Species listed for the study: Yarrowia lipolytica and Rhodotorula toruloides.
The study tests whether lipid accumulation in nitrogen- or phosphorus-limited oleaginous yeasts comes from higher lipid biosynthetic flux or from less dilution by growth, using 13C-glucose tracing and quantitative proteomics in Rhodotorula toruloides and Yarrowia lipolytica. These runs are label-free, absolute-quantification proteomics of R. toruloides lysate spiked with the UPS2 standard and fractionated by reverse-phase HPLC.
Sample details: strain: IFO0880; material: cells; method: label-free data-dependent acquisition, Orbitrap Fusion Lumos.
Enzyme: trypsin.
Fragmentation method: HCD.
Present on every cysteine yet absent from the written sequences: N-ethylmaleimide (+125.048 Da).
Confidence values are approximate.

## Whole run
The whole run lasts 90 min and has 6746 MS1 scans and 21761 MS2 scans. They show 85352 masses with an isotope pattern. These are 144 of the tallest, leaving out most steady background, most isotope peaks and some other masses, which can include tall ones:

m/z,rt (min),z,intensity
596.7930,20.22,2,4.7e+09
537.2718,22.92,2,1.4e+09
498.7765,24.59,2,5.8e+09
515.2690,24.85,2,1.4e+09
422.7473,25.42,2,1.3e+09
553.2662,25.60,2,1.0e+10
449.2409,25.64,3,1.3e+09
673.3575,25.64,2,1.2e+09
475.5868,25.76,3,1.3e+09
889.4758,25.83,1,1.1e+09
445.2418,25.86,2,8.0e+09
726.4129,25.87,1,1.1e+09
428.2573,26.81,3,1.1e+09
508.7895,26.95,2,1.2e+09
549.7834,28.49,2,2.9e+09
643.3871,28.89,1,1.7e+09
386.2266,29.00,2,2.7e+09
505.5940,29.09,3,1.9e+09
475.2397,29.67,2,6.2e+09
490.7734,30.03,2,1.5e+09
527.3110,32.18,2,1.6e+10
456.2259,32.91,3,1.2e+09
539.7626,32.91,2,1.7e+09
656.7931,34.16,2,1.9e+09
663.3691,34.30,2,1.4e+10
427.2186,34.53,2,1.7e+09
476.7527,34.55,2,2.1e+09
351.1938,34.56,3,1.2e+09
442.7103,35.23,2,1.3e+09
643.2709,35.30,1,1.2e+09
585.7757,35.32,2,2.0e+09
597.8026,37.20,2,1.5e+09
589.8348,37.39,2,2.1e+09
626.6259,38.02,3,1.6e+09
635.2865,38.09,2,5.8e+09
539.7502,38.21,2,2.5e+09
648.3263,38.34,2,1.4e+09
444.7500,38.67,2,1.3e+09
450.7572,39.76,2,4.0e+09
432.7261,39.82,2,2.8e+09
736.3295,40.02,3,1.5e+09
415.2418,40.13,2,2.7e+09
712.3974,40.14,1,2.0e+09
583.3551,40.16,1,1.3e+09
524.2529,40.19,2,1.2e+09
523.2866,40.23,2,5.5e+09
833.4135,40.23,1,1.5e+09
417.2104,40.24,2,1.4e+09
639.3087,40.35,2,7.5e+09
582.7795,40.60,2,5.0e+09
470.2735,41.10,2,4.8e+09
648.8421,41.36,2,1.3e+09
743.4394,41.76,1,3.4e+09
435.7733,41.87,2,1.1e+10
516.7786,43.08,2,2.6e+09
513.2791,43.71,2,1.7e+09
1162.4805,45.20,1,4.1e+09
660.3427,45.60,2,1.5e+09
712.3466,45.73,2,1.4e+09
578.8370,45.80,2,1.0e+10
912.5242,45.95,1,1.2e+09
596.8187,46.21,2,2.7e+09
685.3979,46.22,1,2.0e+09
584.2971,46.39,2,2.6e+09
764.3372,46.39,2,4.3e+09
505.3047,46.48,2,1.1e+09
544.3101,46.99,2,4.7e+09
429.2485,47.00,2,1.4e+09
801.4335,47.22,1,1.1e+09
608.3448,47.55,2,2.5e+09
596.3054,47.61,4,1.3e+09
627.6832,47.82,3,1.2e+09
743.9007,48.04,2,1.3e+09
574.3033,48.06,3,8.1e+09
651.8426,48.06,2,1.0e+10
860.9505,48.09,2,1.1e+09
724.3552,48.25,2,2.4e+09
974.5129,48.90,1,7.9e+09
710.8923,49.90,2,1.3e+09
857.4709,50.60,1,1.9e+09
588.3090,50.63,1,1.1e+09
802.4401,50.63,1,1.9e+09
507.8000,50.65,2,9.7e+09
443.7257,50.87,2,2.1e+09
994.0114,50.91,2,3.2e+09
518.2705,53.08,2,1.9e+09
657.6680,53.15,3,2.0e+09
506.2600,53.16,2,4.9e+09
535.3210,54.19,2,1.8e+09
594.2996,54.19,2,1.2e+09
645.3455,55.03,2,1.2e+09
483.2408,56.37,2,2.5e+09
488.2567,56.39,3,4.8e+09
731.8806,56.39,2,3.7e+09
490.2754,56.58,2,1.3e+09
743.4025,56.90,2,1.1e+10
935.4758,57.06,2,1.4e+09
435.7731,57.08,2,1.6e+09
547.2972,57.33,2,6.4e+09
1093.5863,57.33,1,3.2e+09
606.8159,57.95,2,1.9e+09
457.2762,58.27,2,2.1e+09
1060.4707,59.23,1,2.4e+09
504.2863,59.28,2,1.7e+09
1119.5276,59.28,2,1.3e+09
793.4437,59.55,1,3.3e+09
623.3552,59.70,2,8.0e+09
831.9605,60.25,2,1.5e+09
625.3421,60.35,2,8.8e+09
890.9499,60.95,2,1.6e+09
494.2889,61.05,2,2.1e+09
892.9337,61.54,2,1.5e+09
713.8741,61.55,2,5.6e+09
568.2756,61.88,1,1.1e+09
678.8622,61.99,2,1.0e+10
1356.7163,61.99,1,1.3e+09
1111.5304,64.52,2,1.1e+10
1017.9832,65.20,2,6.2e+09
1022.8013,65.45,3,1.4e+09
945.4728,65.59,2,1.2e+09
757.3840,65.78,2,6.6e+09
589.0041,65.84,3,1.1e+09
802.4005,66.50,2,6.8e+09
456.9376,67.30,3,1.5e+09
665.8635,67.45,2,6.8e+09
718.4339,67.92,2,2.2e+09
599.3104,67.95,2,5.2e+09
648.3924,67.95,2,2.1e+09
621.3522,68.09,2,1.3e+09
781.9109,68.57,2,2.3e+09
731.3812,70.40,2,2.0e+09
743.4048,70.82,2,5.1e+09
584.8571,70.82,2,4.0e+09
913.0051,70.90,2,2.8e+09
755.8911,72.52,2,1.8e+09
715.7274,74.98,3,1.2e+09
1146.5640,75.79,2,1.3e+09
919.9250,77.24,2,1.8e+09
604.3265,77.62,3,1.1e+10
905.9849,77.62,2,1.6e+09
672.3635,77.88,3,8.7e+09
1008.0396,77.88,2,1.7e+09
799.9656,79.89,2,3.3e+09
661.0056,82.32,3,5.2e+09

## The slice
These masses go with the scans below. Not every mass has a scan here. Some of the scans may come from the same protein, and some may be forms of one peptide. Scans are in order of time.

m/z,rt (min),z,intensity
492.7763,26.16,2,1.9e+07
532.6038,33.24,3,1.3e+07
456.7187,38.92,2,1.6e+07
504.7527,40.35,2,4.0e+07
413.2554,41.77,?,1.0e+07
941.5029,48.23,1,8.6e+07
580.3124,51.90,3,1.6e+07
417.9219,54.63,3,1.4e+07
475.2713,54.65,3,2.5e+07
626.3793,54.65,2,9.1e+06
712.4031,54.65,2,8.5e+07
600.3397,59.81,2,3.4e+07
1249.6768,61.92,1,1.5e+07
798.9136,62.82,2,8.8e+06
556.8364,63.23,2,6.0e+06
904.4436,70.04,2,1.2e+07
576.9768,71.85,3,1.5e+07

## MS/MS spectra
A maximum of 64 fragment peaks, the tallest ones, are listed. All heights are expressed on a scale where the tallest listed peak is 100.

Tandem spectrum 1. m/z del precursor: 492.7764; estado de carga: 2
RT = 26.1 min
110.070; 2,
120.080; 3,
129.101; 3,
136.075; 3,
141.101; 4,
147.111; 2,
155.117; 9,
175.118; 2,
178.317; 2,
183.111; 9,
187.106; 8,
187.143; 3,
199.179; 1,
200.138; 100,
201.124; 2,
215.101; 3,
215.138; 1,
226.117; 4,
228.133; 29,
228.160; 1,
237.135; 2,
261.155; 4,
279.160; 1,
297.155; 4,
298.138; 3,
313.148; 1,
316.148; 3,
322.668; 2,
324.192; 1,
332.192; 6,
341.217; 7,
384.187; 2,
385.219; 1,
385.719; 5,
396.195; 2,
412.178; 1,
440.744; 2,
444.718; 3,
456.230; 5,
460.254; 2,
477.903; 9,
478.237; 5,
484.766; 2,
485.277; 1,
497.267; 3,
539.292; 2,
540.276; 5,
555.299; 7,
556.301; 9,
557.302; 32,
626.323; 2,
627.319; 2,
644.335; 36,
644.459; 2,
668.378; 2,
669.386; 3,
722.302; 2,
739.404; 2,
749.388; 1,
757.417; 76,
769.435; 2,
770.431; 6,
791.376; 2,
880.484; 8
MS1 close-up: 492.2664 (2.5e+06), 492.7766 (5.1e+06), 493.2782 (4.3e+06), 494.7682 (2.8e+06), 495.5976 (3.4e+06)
Interpretation: NIISPQANK
Posterior probability: 99%
Protein: DNA-directed RNA polymerase subunit (RHTO0S_10e07690g, A0A061B639)
Annotation: 147.111 [y1], 261.155 [y2], 332.192 [y3], 460.254 [y4], 557.302 [y5], 644.335 [y6], 322.668 [y6^2], 757.417 [y7], 228.133 [b2], 341.217 [b3], 129.101 [y1-H2O], 540.276 [y5-NH3], 626.323 [y6-H2O], 739.404 [y7-H2O], 324.192 [b3-NH3], 200.138 [a2], 183.111 [internal IS-H2O], 201.124 [internal IS], 226.117 [internal PQ], 297.155 [internal PQA], 313.148 [internal SPQ], 384.187 [internal SPQA]

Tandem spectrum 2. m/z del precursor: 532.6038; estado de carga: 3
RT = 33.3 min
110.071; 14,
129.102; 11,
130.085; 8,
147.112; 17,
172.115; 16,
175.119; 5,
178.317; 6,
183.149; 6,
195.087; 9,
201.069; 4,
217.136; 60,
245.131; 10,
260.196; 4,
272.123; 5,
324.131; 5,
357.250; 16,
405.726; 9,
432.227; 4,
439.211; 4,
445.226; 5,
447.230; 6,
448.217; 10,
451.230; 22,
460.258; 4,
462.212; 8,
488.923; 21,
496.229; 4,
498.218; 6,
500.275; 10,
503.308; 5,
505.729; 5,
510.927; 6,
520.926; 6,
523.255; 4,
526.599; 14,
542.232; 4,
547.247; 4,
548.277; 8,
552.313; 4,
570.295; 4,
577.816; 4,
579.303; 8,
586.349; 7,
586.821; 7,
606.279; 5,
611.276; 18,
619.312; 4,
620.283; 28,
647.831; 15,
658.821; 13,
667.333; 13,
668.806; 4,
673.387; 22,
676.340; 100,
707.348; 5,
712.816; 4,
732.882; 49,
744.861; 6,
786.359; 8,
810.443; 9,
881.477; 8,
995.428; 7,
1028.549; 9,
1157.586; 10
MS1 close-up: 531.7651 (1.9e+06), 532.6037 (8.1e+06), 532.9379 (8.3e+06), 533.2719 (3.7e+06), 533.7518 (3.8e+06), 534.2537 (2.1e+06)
Interpretation: MLGHEFAHSTQPIK
Posterior probability: 99%
Protein: DNA-directed RNA polymerase subunit (RHTO0S_10e07690g, A0A061B639)
Annotation: 147.112 [y1], 260.196 [y2], 357.250 [y3], 586.349 [y5], 673.387 [y6], 810.443 [y7], 405.726 [y7^2], 881.477 [y8], 1028.549 [y9], 1157.586 [y10], 579.303 [y10^2], 647.831 [y11^2], 676.340 [y12^2], 451.230 [y12^3], 732.882 [y13^2], 488.923 [y13^3], 245.131 [b2], 439.211 [b4], 786.359 [b7], 462.212 [b8^2], 505.729 [b9^2], 620.283 [b11^2], 668.806 [b12^2], 129.102 [y1-H2O], 130.085 [y1-NH3], 570.295 [y10-H2O^2], 667.333 [y12-H2O^2], 547.247 [b10-H2O^2], 611.276 [b11-H2O^2], 217.136 [a2], 526.599 [parent-H2O^3], 195.087 [internal GH], 324.131 [internal GHE], 110.071 [imm. H]

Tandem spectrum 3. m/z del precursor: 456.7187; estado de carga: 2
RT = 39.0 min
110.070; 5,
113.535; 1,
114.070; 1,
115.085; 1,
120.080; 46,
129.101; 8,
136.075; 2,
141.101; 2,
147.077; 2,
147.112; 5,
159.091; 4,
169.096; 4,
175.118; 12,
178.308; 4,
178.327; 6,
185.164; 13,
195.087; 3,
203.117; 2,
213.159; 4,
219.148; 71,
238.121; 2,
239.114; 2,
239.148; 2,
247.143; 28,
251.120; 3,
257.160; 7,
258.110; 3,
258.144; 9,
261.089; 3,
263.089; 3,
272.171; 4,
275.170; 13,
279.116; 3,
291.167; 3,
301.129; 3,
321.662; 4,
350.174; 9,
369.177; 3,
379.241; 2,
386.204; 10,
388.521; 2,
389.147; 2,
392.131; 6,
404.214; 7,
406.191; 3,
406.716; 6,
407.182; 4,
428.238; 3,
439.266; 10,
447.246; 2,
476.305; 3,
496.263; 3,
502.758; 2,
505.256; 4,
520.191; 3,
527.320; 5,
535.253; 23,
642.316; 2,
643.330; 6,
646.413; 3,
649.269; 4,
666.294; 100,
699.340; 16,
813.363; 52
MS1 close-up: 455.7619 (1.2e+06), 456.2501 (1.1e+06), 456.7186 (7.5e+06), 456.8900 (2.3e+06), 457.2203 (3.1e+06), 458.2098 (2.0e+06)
Interpretation: VFMMEQK
Posterior probability: 99%
Protein: DNA-directed RNA polymerase subunit (RHTO0S_10e07690g, A0A061B639)
Annotation: 147.112 [y1], 275.170 [y2], 404.214 [y3], 535.253 [y4], 666.294 [y5], 813.363 [y6], 407.182 [y6^2], 247.143 [b2], 129.101 [y1-H2O], 257.160 [y2-H2O], 258.144 [y2-NH3], 386.204 [y3-H2O], 649.269 [y5-NH3], 219.148 [a2], 251.120 [internal FM-CO], 258.110 [internal EQ], 261.089 [internal ME], 263.089 [internal MM], 279.116 [internal FM], 389.147 [internal MEQ], 392.131 [internal MME], 520.191 [internal MMEQ], 120.080 [imm. F]

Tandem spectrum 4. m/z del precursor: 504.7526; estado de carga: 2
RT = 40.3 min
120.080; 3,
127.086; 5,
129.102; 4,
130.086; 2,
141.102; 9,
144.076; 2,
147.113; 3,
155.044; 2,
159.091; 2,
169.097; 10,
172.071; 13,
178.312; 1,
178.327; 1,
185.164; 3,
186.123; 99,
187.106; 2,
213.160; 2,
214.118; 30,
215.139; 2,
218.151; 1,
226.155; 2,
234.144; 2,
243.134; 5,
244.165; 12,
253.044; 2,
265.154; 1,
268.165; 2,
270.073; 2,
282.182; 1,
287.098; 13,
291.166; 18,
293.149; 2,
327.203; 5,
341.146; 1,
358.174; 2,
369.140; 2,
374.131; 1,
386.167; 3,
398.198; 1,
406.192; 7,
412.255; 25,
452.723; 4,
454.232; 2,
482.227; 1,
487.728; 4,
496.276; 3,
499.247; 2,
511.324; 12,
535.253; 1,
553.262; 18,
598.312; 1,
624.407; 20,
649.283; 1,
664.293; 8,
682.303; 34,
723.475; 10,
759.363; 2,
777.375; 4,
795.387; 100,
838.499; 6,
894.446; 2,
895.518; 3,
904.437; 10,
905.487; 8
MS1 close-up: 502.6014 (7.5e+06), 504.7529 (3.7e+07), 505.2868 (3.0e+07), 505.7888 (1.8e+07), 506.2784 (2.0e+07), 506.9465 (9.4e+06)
Interpretation: NVIEFDGSK
Posterior probability: 99%
Protein: DNA-directed RNA polymerase subunit (RHTO0S_10e07690g, A0A061B639)
Annotation: 147.113 [y1], 234.144 [y2], 291.166 [y3], 406.192 [y4], 553.262 [y5], 682.303 [y6], 795.387 [y7], 398.198 [y7^2], 214.118 [b2], 327.203 [b3], 129.102 [y1-H2O], 130.086 [y1-NH3], 535.253 [y5-H2O], 664.293 [y6-H2O], 777.375 [y7-H2O], 186.123 [a2], 185.164 [internal VI-CO], 213.160 [internal VI], 215.139 [internal IE-CO], 243.134 [internal IE], 120.080 [imm. F]
Probably mixed in: NGDVLVPAPK/2 at m/z 505.29, with 172.071 [b2], 244.165 [y2], 287.098 [b3], 386.167 [b4], 412.255 [y4], 499.247 [b5], 511.324 [y5], 624.407 [y6], 723.475 [y7], 838.499 [y8], 895.518 [y9]

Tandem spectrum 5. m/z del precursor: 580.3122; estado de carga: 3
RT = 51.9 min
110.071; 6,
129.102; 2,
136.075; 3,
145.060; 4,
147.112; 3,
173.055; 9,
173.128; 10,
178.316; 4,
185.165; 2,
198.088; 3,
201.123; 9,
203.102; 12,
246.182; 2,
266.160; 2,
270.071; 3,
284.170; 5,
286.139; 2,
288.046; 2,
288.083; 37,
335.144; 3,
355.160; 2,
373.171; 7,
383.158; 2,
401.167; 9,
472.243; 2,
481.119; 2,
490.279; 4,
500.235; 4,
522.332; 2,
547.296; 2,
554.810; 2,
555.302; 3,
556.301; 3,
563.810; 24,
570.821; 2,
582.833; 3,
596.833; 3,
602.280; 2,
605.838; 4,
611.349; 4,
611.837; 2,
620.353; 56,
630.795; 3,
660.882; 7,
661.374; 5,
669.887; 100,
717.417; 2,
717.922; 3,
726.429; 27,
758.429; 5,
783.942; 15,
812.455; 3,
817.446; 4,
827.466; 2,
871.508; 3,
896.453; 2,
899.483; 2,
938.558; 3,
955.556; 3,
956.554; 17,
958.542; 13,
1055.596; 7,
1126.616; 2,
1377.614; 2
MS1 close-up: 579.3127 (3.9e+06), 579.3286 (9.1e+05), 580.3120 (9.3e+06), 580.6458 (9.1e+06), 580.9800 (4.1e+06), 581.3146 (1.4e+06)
Interpretation: DGDIVLFNRQPSLHK
Posterior probability: 99%
Protein: DNA-directed RNA polymerase subunit (RHTO0S_10e07690g, A0A061B639)
Annotation: 147.112 [y1], 284.170 [y2], 490.279 [y8^2], 1126.616 [y9], 563.810 [y9^2], 620.353 [y10^2], 669.887 [y11^2], 726.429 [y12^2], 783.942 [y13^2], 812.455 [y14^2], 173.055 [b2], 288.083 [b3], 401.167 [b4], 500.235 [b5], 129.102 [y1-H2O], 266.160 [y2-H2O], 554.810 [y9-H2O^2], 555.302 [y9-NH3^2], 611.349 [y10-H2O^2], 611.837 [y10-NH3^2], 660.882 [y11-H2O^2], 661.374 [y11-NH3^2], 717.417 [y12-H2O^2], 717.922 [y12-NH3^2], 270.071 [b3-H2O], 383.158 [b4-H2O], 145.060 [a2], 373.171 [a4], 472.243 [a5], 173.128 [internal SL-CO], 201.123 [internal SL], 286.139 [internal GDI], 110.071 [imm. H]

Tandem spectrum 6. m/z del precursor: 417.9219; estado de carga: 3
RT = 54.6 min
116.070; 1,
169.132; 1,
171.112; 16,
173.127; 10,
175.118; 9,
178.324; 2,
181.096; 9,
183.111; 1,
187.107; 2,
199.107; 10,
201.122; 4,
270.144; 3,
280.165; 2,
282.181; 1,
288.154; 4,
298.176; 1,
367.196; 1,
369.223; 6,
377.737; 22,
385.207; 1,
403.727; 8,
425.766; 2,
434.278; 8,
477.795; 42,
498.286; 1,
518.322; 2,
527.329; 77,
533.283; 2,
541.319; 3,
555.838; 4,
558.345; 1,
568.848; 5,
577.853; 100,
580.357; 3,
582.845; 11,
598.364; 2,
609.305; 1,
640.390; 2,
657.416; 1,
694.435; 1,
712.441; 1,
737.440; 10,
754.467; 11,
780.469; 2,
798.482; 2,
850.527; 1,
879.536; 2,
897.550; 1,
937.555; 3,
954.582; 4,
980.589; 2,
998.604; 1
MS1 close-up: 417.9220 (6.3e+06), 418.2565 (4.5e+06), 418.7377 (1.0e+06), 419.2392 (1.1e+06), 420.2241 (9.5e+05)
Interpretation: PTVSLPVNLRR
Posterior probability: 99%
Protein: DNA-directed RNA polymerase subunit (RHTO0S_10e07690g, A0A061B639)
Annotation: 175.118 [y1], 558.345 [y4], 657.416 [y5], 754.467 [y6], 377.737 [y6^2], 434.278 [y7^2], 954.582 [y8], 477.795 [y8^2], 527.329 [y9^2], 577.853 [y10^2], 199.107 [b2], 298.176 [b3], 385.207 [b4], 498.286 [b5], 541.319 [y4-NH3], 640.390 [y5-NH3], 737.440 [y6-NH3], 369.223 [y6-NH3^2], 850.527 [y7-NH3], 425.766 [y7-NH3^2], 937.555 [y8-NH3], 518.322 [y9-H2O^2], 568.848 [y10-H2O^2], 181.096 [b2-H2O], 280.165 [b3-H2O], 367.196 [b4-H2O], 171.112 [a2], 173.127 [internal TV-CO], 183.111 [internal TV-H2O], 187.107 [internal VS], 201.122 [internal TV], 270.144 [internal TVS-H2O], 288.154 [internal TVS], 580.357 [internal PVNLR]

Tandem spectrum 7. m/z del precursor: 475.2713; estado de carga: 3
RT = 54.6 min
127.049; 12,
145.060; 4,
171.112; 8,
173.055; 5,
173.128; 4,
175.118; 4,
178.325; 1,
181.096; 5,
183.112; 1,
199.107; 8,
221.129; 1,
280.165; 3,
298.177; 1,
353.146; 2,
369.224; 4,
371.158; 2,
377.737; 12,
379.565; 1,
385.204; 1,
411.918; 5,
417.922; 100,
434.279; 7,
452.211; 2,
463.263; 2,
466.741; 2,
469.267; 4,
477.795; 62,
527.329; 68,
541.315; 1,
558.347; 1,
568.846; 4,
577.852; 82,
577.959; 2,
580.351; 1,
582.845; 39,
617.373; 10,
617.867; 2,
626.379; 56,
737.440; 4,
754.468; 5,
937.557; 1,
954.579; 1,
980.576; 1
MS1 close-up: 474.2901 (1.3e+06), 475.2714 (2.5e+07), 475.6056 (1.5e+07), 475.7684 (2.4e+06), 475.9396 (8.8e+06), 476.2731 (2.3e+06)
Compared with scan 6, this peptide measures about 172.05 Da heavier. The two peak together, so the shorter may have broken off the longer in the ion source. Shared peaks include scan 6's y4, y6, y6^2, y7^2, y8, y8^2, y9^2 and y10^2. Shifted by that mass: scan 6's b2 to 371.158 (b4 here).
Interpretation: GDPTVSLPVNLRR
Posterior probability: 99%
Protein: DNA-directed RNA polymerase subunit (RHTO0S_10e07690g, A0A061B639)
Annotation: 175.118 [y1], 558.347 [y4], 754.468 [y6], 377.737 [y6^2], 434.279 [y7^2], 954.579 [y8], 477.795 [y8^2], 527.329 [y9^2], 577.852 [y10^2], 626.379 [y11^2], 417.922 [y11^3], 173.055 [b2], 371.158 [b4], 541.315 [y4-NH3], 737.440 [y6-NH3], 369.224 [y6-NH3^2], 937.557 [y8-NH3], 568.846 [y10-H2O^2], 617.373 [y11-H2O^2], 617.867 [y11-NH3^2], 353.146 [b4-H2O], 452.211 [b5-H2O], 145.060 [a2], 469.267 [parent-H2O^3], 171.112 [internal PT-CO], 181.096 [internal PT-H2O], 199.107 [internal PT], 280.165 [internal PTV-H2O], 298.177 [internal PTV], 385.204 [internal PTVS]

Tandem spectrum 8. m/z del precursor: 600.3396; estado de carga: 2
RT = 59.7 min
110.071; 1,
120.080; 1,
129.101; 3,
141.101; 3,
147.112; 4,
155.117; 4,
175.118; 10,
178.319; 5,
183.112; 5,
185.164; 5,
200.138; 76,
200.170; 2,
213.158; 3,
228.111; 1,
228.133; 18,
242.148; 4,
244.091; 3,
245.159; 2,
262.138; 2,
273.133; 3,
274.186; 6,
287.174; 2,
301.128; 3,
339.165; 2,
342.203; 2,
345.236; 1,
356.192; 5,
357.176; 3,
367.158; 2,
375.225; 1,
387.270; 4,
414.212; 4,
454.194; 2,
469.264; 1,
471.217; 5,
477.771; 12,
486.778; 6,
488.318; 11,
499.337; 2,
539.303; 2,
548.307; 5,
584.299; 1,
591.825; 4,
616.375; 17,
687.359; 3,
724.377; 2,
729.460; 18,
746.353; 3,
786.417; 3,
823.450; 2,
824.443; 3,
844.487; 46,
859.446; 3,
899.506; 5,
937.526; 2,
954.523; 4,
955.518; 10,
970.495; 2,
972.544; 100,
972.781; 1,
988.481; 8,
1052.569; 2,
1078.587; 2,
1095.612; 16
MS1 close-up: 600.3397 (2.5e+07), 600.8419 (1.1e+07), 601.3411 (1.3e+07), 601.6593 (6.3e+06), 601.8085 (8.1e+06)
Interpretation: NIQDLQTLVR
Posterior probability: 99%
Protein: DNA-directed RNA polymerase subunit (RHTO0S_10e07690g, A0A061B639)
Annotation: 175.118 [y1], 274.186 [y2], 387.270 [y3], 488.318 [y4], 616.375 [y5], 729.460 [y6], 844.487 [y7], 972.544 [y8], 486.778 [y8^2], 228.133 [b2], 356.192 [b3], 471.217 [b4], 584.299 [b5], 955.518 [y8-NH3], 477.771 [y8-H2O^2], 339.165 [b3-NH3], 454.194 [b4-NH3], 200.138 [a2], 591.825 [parent-NH3^2], 185.164 [internal LV-CO], 213.158 [internal LV], 242.148 [internal IQ], 244.091 [internal QD], 357.176 [internal IQD]

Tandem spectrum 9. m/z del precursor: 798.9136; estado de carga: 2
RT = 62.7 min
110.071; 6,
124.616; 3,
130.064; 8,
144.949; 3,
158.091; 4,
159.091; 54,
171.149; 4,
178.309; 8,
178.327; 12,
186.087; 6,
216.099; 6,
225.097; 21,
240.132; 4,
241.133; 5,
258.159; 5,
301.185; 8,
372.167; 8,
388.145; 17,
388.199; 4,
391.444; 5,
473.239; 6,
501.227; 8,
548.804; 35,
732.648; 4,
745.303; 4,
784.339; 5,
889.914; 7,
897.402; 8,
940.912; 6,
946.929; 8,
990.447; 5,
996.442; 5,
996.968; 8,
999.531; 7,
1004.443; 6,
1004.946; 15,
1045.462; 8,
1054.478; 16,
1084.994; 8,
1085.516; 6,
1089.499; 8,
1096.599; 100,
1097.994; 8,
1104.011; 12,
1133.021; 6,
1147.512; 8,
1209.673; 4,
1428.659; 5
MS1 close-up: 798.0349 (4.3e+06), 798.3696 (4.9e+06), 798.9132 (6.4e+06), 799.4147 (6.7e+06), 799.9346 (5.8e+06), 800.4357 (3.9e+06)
Interpretation: NASDIPPADIVETVR
Posterior probability: 90%
Protein: DNA-directed RNA polymerase subunit (RHTO0S_10e07690g, A0A061B639)
Annotation: 999.531 [y9], 1096.599 [y10], 548.804 [y10^2], 1209.673 [y11], 186.087 [b2], 388.145 [b4], 501.227 [b5], 158.091 [a2]

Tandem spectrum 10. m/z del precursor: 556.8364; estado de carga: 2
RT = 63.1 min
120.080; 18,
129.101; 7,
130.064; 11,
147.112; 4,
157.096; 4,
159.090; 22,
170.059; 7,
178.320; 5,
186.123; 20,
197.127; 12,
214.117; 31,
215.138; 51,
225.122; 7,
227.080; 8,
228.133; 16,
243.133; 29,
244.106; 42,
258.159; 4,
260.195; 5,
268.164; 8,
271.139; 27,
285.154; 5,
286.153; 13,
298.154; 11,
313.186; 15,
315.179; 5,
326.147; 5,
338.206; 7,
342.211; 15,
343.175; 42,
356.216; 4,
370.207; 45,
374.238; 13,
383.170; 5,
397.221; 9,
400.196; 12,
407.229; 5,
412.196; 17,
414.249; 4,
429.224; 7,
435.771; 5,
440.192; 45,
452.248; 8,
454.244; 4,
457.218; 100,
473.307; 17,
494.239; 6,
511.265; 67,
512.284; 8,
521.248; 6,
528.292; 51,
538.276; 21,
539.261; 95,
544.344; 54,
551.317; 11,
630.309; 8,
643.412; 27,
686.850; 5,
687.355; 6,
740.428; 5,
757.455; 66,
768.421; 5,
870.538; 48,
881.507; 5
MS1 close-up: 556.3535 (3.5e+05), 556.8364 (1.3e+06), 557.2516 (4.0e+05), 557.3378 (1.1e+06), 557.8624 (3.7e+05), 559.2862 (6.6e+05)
Interpretation: EIINVAVNLK
Posterior probability: 99%
Protein: DNA-directed RNA polymerase subunit (RHTO0S_10e07690g, A0A061B639)
Annotation: 147.112 [y1], 260.195 [y2], 374.238 [y3], 473.307 [y4], 544.344 [y5], 643.412 [y6], 757.455 [y7], 870.538 [y8], 435.771 [y8^2], 243.133 [b2], 356.216 [b3], 129.101 [y1-H2O], 740.428 [y7-NH3], 225.122 [b2-H2O], 338.206 [b3-H2O], 452.248 [b4-H2O], 551.317 [b5-H2O], 215.138 [a2], 285.154 [internal NVA]

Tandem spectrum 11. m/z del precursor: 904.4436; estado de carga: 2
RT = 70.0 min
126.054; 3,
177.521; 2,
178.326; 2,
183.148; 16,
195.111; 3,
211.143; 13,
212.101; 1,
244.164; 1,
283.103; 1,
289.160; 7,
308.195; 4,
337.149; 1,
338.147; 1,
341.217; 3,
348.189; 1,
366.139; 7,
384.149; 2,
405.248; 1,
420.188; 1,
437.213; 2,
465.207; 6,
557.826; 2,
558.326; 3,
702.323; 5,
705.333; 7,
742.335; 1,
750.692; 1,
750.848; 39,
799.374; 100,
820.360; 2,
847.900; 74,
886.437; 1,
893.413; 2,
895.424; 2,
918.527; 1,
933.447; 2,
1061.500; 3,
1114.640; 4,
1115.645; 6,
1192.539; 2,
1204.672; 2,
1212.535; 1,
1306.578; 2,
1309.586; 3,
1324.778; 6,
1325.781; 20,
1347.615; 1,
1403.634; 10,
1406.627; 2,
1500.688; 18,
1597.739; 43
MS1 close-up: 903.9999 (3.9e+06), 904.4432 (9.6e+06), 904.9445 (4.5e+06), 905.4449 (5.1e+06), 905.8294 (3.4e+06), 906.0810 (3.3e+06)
Interpretation: LPPPPNMQIDAVMDGGR
Posterior probability: 99%
Protein: DNA-directed RNA polymerase subunit (RHTO0S_10e07690g, A0A061B639)
Annotation: 289.160 [y3], 705.333 [y7], 820.360 [y8], 933.447 [y9], 1061.500 [y10], 1192.539 [y11], 1306.578 [y12], 1403.634 [y13], 702.323 [y13^2], 1500.688 [y14], 750.848 [y14^2], 1597.739 [y15], 799.374 [y15^2], 847.900 [y16^2], 211.143 [b2], 308.195 [b3], 405.248 [b4], 742.335 [y14-NH3^2], 183.148 [a2], 195.111 [internal PP], 212.101 [internal PN]

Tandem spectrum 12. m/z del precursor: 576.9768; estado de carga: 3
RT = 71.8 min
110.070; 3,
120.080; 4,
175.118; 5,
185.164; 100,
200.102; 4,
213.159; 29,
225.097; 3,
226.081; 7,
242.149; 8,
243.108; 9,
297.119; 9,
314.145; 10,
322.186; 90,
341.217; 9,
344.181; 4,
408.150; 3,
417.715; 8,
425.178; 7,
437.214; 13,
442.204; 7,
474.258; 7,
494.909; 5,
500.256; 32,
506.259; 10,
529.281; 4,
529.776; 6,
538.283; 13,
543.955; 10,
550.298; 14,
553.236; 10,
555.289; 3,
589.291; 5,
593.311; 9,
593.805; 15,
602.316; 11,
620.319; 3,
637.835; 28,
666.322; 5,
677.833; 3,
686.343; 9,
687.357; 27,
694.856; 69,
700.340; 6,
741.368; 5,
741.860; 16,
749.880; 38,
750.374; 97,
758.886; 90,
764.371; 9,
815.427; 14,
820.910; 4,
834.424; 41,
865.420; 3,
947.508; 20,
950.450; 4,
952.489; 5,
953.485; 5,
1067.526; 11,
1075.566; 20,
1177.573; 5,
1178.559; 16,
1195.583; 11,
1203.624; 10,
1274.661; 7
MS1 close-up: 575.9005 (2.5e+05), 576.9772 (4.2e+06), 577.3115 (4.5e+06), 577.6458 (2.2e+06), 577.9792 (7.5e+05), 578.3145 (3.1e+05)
Interpretation: VIQNAQQIFHIDFR
Posterior probability: 99%
Protein: DNA-directed RNA polymerase subunit (RHTO0S_10e07690g, A0A061B639)
Annotation: 175.118 [y1], 322.186 [y2], 437.214 [y3], 550.298 [y4], 687.357 [y5], 344.181 [y5^2], 834.424 [y6], 417.715 [y6^2], 947.508 [y7], 474.258 [y7^2], 1075.566 [y8], 538.283 [y8^2], 1203.624 [y9], 602.316 [y9^2], 1274.661 [y10], 637.835 [y10^2], 694.856 [y11^2], 758.886 [y12^2], 506.259 [y12^3], 815.427 [y13^2], 543.955 [y13^3], 213.159 [b2], 341.217 [b3], 529.281 [y8-H2O^2], 529.776 [y8-NH3^2], 593.311 [y9-H2O^2], 593.805 [y9-NH3^2], 686.343 [y11-NH3^2], 749.880 [y12-H2O^2], 750.374 [y12-NH3^2], 185.164 [a2], 200.102 [internal AQ], 242.149 [internal IQ], 243.108 [internal QN], 314.145 [internal QNA], 442.204 [internal QNAQ], 110.070 [imm. H], 120.080 [imm. F]

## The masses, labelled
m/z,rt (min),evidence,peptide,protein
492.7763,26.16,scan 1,NIISPQANK,DNA-directed RNA polymerase subunit (A0A061B639)
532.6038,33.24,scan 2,MLGHEFAHSTQPIK,DNA-directed RNA polymerase subunit (A0A061B639)
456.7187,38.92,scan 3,VFMMEQK,DNA-directed RNA polymerase subunit (A0A061B639)
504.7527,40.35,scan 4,NVIEFDGSK,DNA-directed RNA polymerase subunit (A0A061B639)
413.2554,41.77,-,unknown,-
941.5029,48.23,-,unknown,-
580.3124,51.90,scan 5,DGDIVLFNRQPSLHK,DNA-directed RNA polymerase subunit (A0A061B639)
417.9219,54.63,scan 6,PTVSLPVNLRR,DNA-directed RNA polymerase subunit (A0A061B639)
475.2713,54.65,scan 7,GDPTVSLPVNLRR,DNA-directed RNA polymerase subunit (A0A061B639)
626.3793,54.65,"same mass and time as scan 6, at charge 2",PTVSLPVNLRR,DNA-directed RNA polymerase subunit (A0A061B639)
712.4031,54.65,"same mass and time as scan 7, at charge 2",GDPTVSLPVNLRR,DNA-directed RNA polymerase subunit (A0A061B639)
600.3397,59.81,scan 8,NIQDLQTLVR,DNA-directed RNA polymerase subunit (A0A061B639)
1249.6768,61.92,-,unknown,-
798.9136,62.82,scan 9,NASDIPPADIVETVR,DNA-directed RNA polymerase subunit (A0A061B639)
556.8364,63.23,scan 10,EIINVAVNLK,DNA-directed RNA polymerase subunit (A0A061B639)
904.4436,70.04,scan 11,LPPPPNMQIDAVMDGGR,DNA-directed RNA polymerase subunit (A0A061B639)
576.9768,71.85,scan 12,VIQNAQQIFHIDFR,DNA-directed RNA polymerase subunit (A0A061B639)

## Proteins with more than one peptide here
- Scans 1, 2, 3, 4, 5, 6, 7, 8, 9, 10, 11 and 12: 12 peptides of DNA-directed RNA polymerase subunit (RHTO0S_10e07690g, A0A061B639). These scans cover residues 1-14, 397-406, 450-464, 522-530, 962-1003, 1115-1124, 1298-1304, 1370-1378 and 1475-1491 of its 1770 residues.